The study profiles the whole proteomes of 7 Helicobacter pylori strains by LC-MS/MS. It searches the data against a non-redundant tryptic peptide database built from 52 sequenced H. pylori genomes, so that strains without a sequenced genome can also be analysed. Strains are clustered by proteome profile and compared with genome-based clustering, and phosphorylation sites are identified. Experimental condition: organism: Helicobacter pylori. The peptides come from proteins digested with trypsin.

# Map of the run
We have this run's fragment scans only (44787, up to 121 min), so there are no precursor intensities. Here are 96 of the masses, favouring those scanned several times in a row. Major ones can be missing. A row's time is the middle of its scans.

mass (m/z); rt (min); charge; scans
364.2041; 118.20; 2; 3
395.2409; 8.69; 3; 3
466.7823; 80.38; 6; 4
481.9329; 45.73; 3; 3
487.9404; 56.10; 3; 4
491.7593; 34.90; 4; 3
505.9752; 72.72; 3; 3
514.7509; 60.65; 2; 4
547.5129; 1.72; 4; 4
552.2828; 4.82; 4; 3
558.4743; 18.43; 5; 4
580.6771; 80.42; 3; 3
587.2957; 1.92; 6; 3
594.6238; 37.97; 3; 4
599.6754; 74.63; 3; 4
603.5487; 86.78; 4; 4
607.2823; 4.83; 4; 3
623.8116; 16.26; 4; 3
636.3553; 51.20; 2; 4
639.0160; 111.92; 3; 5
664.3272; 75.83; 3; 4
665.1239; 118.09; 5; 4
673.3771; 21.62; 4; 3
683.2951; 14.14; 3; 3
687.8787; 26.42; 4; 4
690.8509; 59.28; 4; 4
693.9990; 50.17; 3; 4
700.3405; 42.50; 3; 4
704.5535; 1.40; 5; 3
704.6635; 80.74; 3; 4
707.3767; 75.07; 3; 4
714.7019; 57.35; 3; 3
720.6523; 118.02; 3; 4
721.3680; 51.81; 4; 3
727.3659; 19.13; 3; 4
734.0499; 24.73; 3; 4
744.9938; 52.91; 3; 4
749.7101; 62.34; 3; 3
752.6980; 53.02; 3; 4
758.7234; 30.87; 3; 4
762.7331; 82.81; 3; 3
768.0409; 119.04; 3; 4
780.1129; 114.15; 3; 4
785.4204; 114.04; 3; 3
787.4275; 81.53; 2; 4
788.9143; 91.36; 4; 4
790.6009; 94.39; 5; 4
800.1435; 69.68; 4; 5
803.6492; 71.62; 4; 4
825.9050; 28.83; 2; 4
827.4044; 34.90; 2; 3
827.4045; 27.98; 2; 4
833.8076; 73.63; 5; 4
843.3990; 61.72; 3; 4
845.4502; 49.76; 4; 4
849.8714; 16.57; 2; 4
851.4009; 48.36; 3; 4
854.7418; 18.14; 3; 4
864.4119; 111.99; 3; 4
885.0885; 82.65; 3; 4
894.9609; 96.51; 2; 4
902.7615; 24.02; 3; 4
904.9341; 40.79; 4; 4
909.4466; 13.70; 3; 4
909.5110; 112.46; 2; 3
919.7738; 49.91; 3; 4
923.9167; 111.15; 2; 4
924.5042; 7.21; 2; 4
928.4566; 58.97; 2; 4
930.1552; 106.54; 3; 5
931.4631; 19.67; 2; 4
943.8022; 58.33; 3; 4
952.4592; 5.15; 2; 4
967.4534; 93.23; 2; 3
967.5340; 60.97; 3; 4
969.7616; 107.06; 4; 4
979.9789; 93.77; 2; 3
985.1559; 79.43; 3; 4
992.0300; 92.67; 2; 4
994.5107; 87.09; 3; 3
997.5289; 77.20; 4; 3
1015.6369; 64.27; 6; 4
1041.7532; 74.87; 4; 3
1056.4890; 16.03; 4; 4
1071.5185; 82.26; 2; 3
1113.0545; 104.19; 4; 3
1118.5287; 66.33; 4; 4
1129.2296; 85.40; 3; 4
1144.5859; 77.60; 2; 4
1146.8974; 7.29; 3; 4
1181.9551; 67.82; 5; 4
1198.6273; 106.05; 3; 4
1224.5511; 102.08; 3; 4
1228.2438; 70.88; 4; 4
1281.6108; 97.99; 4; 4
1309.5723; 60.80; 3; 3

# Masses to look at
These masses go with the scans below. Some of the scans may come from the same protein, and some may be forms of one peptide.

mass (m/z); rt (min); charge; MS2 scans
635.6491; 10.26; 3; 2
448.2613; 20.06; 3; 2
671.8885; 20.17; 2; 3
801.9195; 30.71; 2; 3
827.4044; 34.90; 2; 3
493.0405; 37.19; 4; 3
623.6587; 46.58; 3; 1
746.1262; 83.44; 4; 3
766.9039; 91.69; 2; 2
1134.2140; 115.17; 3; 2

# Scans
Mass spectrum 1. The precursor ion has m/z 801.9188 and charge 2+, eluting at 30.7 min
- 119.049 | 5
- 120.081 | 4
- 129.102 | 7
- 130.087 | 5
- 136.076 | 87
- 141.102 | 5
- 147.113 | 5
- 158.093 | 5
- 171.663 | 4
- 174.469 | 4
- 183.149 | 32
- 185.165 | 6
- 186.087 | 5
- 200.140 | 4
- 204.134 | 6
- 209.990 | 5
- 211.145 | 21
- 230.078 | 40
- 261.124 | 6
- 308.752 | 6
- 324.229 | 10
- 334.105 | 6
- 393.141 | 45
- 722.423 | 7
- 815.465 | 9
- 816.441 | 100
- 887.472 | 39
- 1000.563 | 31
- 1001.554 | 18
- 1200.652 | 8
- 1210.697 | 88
Sequences that fit:
1. NDYPILAPMSVVAGR | fairly high, 90%
Marked peaks:
- immonium Y, 136.08
- y1-NH3, 158.09
- int PI-CO, 183.15
- int PI, 211.15
- b2, 230.08
- int YP, 261.12
- int PIL, 324.23
- b3, 393.14
- y8, 816.44
- y9, 887.47
- y10, 1000.56
- y10 13C, 1001.55
- y12, 1210.70

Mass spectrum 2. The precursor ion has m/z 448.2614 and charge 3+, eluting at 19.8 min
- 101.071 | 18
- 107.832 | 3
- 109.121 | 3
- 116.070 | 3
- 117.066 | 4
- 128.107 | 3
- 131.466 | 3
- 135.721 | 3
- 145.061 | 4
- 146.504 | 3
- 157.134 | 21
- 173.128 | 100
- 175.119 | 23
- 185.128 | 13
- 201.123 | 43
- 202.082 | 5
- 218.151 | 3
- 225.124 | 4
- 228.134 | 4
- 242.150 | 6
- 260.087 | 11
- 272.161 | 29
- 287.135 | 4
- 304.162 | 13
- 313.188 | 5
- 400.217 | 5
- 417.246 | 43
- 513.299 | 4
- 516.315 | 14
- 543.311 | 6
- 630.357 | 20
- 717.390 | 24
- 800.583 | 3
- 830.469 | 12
Sequences that fit:
1. SLALQLSNVLER | high, 99%
Marked peaks:
- immonium Q, 101.07
- int LA-CO, 157.13
- a2, 173.13
- y1, 175.12
- int LA, 185.13
- b2, 201.12
- int SN, 202.08
- int LQ, 242.15
- b3, 272.16
- y2-NH3, 287.14
- y2, 304.16
- int ALQ, 313.19
- y3-NH3, 400.22
- y3, 417.25
- b5, 513.30
- y4, 516.32
- y5, 630.36
- y6, 717.39
- y7, 830.47

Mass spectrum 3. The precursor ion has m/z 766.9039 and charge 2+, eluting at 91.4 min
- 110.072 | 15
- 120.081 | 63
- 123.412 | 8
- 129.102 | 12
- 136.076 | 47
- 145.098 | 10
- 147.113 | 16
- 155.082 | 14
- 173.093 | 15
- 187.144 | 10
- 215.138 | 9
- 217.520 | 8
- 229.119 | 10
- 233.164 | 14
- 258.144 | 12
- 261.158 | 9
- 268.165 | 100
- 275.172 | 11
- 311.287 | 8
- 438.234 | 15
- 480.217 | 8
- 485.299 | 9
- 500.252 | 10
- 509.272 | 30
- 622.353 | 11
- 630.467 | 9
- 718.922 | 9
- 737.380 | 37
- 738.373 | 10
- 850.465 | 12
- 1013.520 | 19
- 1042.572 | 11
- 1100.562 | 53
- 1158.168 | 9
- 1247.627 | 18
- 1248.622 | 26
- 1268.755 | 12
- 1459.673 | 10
Sequences that fit:
1. ATLFSYLDLAYQK | high, 99%
Marked peaks:
- immonium F, 120.08
- y1-H2O, 129.10
- immonium Y, 136.08
- a2, 145.10
- y1, 147.11
- b2-H2O, 155.08
- b2, 173.09
- int TL-CO, 187.14
- int TL, 215.14
- int LD, 229.12
- int LF-CO, 233.16
- y2-NH3, 258.14
- int LF, 261.16
- b3-H2O, 268.17
- y2, 275.17
- y3, 438.23
- y4, 509.27
- y5, 622.35
- y6, 737.38
- y6 13C, 738.37
- y7, 850.47
- y8, 1013.52
- y9, 1100.56
- y10, 1247.63
- y10 13C, 1248.62

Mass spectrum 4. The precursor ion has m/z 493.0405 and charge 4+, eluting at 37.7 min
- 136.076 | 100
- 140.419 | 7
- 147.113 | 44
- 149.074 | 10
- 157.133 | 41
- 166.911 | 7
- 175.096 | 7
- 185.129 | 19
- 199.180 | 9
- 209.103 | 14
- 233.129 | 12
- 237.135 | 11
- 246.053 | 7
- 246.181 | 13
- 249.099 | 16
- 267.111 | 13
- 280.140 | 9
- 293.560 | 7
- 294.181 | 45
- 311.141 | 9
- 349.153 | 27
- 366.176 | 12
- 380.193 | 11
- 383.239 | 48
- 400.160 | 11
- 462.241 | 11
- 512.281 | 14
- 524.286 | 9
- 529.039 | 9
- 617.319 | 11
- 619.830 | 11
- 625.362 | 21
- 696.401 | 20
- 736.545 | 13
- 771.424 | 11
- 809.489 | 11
Sequences that fit:
1. LAAHLIQHYLLALEHVK | medium, 65%
2. LAAHLIQHYLLAIEHVK | very low, 30%
Mass alone cannot separate the I and L versions.
Marked peaks for the leading candidate:
- immonium Y, 136.08
- y1, 147.11
- a2, 157.13
- b2, 185.13
- int AH, 209.10
- int HV, 237.14
- y2, 246.18
- int EH-H2O, 249.10
- int EH, 267.11
- int AAH, 280.14
- int EHV, 366.18
- int LEH, 380.19
- y3, 383.24
- y4, 512.28
- b9 2+, 524.29
- y5, 625.36
- y6, 696.40
- y7, 809.49

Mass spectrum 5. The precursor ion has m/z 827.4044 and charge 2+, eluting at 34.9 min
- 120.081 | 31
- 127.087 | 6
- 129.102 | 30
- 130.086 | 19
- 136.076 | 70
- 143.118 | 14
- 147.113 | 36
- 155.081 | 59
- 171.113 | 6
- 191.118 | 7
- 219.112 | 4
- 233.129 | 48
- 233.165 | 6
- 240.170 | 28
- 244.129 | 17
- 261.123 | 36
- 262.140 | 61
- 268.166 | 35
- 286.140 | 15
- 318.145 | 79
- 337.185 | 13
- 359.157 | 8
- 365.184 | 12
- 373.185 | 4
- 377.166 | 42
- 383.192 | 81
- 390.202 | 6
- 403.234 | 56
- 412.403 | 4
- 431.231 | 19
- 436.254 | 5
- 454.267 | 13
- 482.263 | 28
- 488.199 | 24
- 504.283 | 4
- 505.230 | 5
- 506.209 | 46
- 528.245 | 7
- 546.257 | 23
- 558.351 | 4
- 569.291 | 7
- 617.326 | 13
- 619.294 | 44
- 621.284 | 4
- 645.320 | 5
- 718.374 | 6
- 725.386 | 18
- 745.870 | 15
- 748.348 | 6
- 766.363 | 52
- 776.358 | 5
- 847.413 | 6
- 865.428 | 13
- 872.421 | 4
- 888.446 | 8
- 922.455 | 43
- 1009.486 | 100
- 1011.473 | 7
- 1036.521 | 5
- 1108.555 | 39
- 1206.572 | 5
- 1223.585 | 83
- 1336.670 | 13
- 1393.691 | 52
Sequences that fit:
1. YPGIDVSGVFLEDDK | high, 99%
Marked peaks:
- immonium F, 120.08
- int PG-CO, 127.09
- y1-H2O, 129.10
- y1-NH3, 130.09
- immonium Y, 136.08
- int GI-CO, 143.12
- y1, 147.11
- int PG, 155.08
- int GI, 171.11
- a2, 233.13
- y2-H2O, 244.13
- b2, 261.12
- y2, 262.14
- int PGI, 268.17
- int GID, 286.14
- b3, 318.15
- y3-H2O, 359.16
- y3, 377.17
- int PGID, 383.19
- int FLE, 390.20
- a4, 403.23
- b4, 431.23
- int PGIDV, 482.26
- y4-H2O, 488.20
- int FLED, 505.23
- y4, 506.21
- b5-H2O, 528.25
- b5, 546.26
- int PGIDVS, 569.29
- a6, 617.33
- y5, 619.29
- b6, 645.32
- y14 2+, 745.87
- y6-H2O, 748.35
- y6, 766.36
- y7-H2O, 847.41
- y7, 865.43
- b9, 888.45
- y8, 922.46
- y9, 1009.49
- y10, 1108.56
- y11-NH3, 1206.57
- y11, 1223.59
- y12, 1336.67
- y13, 1393.69

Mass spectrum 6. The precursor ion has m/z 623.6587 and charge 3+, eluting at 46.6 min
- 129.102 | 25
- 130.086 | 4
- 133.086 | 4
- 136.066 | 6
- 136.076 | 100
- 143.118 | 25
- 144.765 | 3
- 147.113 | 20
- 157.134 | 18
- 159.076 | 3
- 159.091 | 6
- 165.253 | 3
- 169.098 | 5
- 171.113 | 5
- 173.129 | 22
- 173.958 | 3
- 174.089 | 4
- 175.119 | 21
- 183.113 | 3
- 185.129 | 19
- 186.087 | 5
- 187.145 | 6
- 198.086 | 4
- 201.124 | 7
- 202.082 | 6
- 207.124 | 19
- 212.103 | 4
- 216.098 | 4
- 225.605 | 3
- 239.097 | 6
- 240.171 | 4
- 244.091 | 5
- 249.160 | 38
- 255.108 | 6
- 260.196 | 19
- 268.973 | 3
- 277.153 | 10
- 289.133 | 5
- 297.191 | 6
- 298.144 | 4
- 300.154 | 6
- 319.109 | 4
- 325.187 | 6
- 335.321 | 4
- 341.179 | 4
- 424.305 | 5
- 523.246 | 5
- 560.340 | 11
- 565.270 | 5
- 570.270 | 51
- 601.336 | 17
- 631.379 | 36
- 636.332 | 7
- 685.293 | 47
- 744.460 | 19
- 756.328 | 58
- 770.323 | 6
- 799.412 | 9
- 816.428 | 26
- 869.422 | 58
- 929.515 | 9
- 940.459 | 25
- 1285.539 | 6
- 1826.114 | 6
Sequences that fit:
1. YIGPGITNIALADYTMR | high, 99%
Marked peaks:
- immonium Y, 136.08
- int IG-CO, 143.12
- int IA-CO, 157.13
- int IG, 171.11
- y1, 175.12
- int IA, 185.13
- int TN-H2O, 198.09
- int GPG, 212.10
- int TN, 216.10
- a2, 249.16
- b2, 277.15
- y2-NH3, 289.13
- int LAD, 300.15
- int IGPG, 325.19
- y4, 570.27
- b6, 601.34
- y5, 685.29
- y6, 756.33
- b8-NH3, 799.41
- b8, 816.43
- y7, 869.42
- b9, 929.52
- y8, 940.46

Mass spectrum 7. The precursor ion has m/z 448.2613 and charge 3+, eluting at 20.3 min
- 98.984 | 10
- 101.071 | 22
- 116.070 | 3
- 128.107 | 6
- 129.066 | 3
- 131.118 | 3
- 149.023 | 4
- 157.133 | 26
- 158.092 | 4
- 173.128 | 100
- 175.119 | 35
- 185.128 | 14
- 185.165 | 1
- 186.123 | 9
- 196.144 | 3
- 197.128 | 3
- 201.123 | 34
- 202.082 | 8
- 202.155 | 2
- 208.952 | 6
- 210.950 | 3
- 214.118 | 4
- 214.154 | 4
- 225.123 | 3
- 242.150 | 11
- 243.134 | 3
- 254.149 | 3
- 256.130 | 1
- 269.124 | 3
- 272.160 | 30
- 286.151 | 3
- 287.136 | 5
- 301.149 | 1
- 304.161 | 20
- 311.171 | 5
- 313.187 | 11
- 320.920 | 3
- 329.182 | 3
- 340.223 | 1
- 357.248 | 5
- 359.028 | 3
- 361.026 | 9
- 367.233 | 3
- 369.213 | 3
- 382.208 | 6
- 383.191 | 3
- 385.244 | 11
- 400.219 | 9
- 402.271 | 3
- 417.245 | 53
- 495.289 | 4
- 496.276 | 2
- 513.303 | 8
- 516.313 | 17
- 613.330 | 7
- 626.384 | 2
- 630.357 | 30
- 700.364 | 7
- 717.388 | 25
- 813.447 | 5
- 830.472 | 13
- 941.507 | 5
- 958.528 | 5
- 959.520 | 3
The same precursor as scan 2. The peaks in common include that scan's b5, y1, y2, y3, y4, y5, y6 and y7.
Sequences that fit:
1. SLALQLSNVLER | high, 99%
Marked peaks:
- immonium Q, 101.07
- int LA-CO, 157.13
- y1-NH3, 158.09
- a2, 173.13
- y1, 175.12
- int LA, 185.13
- int NV-CO, 186.12
- b2, 201.12
- int SN, 202.08
- int NV, 214.12
- int LQ-CO, 214.15
- int LE-H2O, 225.12
- int LQ, 242.15
- int LE, 243.13
- b3-H2O, 254.15
- b3, 272.16
- y2-H2O, 286.15
- y2-NH3, 287.14
- int SNV, 301.15
- y2, 304.16
- int QLS-H2O, 311.17
- int ALQ, 313.19
- int QLS, 329.18
- a4, 357.25
- b4-H2O, 367.23
- b4, 385.24
- y3-NH3, 400.22
- y3, 417.25
- b5-H2O, 495.29
- b5-NH3, 496.28
- b5, 513.30
- y4, 516.31
- y5-NH3, 613.33
- b6, 626.38
- y5, 630.36
- y6-NH3, 700.36
- y6, 717.39
- y7-NH3, 813.45
- y7, 830.47
- y8-NH3, 941.51
- y8, 958.53
- y8 13C, 959.52

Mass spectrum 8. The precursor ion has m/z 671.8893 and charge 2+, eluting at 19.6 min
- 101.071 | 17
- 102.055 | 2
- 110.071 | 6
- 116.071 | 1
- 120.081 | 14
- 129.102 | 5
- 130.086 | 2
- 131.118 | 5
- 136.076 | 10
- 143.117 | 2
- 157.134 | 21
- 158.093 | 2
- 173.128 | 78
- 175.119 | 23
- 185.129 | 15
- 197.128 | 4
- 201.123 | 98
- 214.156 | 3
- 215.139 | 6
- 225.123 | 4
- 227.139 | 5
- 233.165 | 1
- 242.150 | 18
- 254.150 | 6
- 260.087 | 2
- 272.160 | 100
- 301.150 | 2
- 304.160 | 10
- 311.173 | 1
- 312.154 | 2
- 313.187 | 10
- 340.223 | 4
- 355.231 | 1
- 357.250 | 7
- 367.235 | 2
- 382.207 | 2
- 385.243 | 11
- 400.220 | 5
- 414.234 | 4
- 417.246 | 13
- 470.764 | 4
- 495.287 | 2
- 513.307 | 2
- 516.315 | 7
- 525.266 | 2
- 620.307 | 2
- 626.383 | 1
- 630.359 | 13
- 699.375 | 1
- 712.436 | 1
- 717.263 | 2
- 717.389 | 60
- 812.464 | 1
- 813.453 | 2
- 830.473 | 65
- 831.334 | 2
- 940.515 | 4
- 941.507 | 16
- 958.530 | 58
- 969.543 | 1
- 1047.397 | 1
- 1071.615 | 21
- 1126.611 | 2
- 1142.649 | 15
Same neutral mass as scan 2, in a different charge state and at about the same time. Recurring here: scan 2's b5, y1, y2, y3, y4, y5, y6 and y7.
Sequences that fit:
1. SLALQLSNVLER | high, 99%
Marked peaks:
- immonium Q, 101.07
- immonium E, 102.06
- int LA-CO, 157.13
- y1-NH3, 158.09
- a2, 173.13
- y1, 175.12
- int LA, 185.13
- b2, 201.12
- int LQ-CO, 214.16
- int LQ, 242.15
- b3-H2O, 254.15
- b3, 272.16
- int SNV, 301.15
- y2, 304.16
- int ALQ, 313.19
- int LQL, 355.23
- a4, 357.25
- b4-H2O, 367.24
- b4, 385.24
- y3-NH3, 400.22
- int LSNV, 414.23
- y3, 417.25
- y8-H2O 2+, 470.76
- b5-H2O, 495.29
- b5, 513.31
- y4, 516.32
- b6, 626.38
- y5, 630.36
- y6-H2O, 699.38
- y6, 717.39
- y7-H2O, 812.46
- y7-NH3, 813.45
- y7, 830.47
- y8-H2O, 940.52
- y8-NH3, 941.51
- y8, 958.53
- y9, 1071.62
- y10, 1142.65

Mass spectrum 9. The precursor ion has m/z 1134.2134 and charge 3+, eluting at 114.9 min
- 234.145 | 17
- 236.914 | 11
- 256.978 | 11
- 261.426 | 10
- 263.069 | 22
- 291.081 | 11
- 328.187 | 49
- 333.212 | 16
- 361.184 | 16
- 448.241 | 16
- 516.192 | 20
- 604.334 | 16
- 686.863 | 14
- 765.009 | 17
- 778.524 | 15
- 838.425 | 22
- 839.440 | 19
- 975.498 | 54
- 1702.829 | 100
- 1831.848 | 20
Sequences that fit:
1. VIDM[Oxidation]SSGYLNLNFVEPSSEDIVHSFGVDVSK | fairly high, 90%
Marked peaks:
- y2, 234.15
- int DM[Oxidation], 263.07
- b3, 328.19
- y3, 333.21
- int NFV, 361.18
- y4, 448.24
- int PSSED, 516.19
- y6, 604.33
- y8, 838.43
- y8 13C, 839.44
- y9, 975.50
- y16, 1702.83
- y17, 1831.85

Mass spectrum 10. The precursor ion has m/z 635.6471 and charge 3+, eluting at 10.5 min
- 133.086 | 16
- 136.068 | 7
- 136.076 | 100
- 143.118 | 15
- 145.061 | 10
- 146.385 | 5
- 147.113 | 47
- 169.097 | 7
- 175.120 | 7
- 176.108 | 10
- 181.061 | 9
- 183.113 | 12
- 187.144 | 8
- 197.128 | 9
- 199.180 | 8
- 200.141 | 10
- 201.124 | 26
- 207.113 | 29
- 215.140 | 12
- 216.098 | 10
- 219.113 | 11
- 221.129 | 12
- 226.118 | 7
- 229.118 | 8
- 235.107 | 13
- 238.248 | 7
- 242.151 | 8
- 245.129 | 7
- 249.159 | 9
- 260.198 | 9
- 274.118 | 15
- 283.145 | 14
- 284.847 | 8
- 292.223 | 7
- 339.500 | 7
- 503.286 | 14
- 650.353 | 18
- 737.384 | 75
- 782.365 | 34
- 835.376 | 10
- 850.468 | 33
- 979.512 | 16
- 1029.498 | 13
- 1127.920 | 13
Sequences that fit:
1. GSFYLDDKEISFENLK | high, 99%
Marked peaks:
- immonium Y, 136.08
- b2, 145.06
- y1, 147.11
- int IS-H2O, 183.11
- int IS, 201.12
- int SF-CO, 207.11
- int LD, 229.12
- int SF, 235.11
- y2, 260.20
- b3-H2O, 274.12
- y4, 503.29
- y5, 650.35
- y6, 737.38
- y7, 850.47
- y8, 979.51

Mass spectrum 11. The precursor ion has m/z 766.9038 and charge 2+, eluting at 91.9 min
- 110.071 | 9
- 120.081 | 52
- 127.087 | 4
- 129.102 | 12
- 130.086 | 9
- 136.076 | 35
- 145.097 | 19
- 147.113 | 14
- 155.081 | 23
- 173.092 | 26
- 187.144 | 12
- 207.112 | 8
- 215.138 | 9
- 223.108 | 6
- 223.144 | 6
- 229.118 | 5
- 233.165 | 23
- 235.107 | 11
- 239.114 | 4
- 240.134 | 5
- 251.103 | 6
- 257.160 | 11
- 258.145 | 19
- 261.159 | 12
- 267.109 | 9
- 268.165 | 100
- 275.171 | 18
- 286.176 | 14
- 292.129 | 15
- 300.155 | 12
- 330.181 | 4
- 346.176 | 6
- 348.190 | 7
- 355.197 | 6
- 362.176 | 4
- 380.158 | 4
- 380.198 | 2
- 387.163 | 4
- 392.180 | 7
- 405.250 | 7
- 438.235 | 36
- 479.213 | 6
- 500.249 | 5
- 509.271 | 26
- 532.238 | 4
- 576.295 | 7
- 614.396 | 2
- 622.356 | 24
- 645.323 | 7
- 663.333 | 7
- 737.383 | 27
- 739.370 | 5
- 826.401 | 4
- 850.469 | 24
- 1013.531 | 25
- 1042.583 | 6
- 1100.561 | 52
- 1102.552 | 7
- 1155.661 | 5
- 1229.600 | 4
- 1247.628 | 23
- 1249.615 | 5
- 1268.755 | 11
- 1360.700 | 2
The same precursor as scan 3. The peaks in common include that scan's y3, y4, y5, y6, y7, y8, y9 and y10.
Sequences that fit:
1. ATLFSYLDLAYQK | high, 99%
Marked peaks:
- immonium F, 120.08
- y1-H2O, 129.10
- y1-NH3, 130.09
- immonium Y, 136.08
- a2, 145.10
- y1, 147.11
- b2-H2O, 155.08
- b2, 173.09
- int TL-CO, 187.14
- int FS-CO, 207.11
- int TL, 215.14
- int SY-CO, 223.11
- int LD, 229.12
- int LF-CO, 233.17
- int FS, 235.11
- int SY, 251.10
- y2-H2O, 257.16
- y2-NH3, 258.15
- int LF, 261.16
- b3-H2O, 268.17
- y2, 275.17
- b3, 286.18
- int YQ, 292.13
- int DLA, 300.16
- int LFS-H2O, 330.18
- int LFS, 348.19
- int YLD, 392.18
- y3, 438.24
- int SYLD, 479.21
- y4, 509.27
- y5, 622.36
- y6, 737.38
- y7, 850.47
- y8, 1013.53
- y9, 1100.56
- y10, 1247.63

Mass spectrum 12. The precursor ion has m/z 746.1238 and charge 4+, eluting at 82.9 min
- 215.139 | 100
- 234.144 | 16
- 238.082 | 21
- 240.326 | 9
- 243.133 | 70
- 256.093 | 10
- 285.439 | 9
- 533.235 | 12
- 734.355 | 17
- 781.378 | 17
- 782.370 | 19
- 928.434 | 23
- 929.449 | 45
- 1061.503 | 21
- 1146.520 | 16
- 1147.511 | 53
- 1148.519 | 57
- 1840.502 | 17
Sequences that fit: no confident match

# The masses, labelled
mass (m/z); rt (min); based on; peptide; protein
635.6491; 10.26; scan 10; GSFYLDDKEISFENLK; Biopolymer transporter ExbD (A0A0K9MPI7)
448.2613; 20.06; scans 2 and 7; SLALQLSNVLER; Neuraminyllactose-binding hemagglutinin (A0A7K1P149)
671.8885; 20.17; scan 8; SLALQLSNVLER; Neuraminyllactose-binding hemagglutinin (A0A7K1P149)
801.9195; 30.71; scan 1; NDYPILAPMSVVAGR; Alanine dehydrogenase 1 (A0A7K1NZG6)
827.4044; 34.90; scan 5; YPGIDVSGVFLEDDK; tolB
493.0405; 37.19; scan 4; LAAHLIQHYLLALEHVK (I or L uncertain); Alanine dehydrogenase 1 (A0A7K1NZG6)
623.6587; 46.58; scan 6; YIGPGITNIALADYTMR; tolB
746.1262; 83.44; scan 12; unlabelled; -
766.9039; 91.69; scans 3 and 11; ATLFSYLDLAYQK; Alanine dehydrogenase 1 (A0A7K1NZG6)
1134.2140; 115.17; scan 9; VIDM[Oxidation]SSGYLNLNFVEPSSEDIVHSFGVDVSK; Neuraminyllactose-binding hemagglutinin (A0A7K1P149)

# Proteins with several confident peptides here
- Scans 1, 3, 4 and 11: 3 peptides of Alanine dehydrogenase 1 (F7218_02770, A0A7K1NZG6). These scans cover residues 87-99 and 123-154 of its 380 residues.
- Scans 2, 7, 8 and 9: 2 peptides of Neuraminyllactose-binding hemagglutinin (F7218_05985, A0A7K1P149). These scans cover residues 84-95 and 145-175 of its 249 residues.
- Scans 5 and 6: 2 peptides of Tol-Pal system protein TolB (tolB, O25751). These scans cover residues 159-175 and 272-286 of its 417 residues.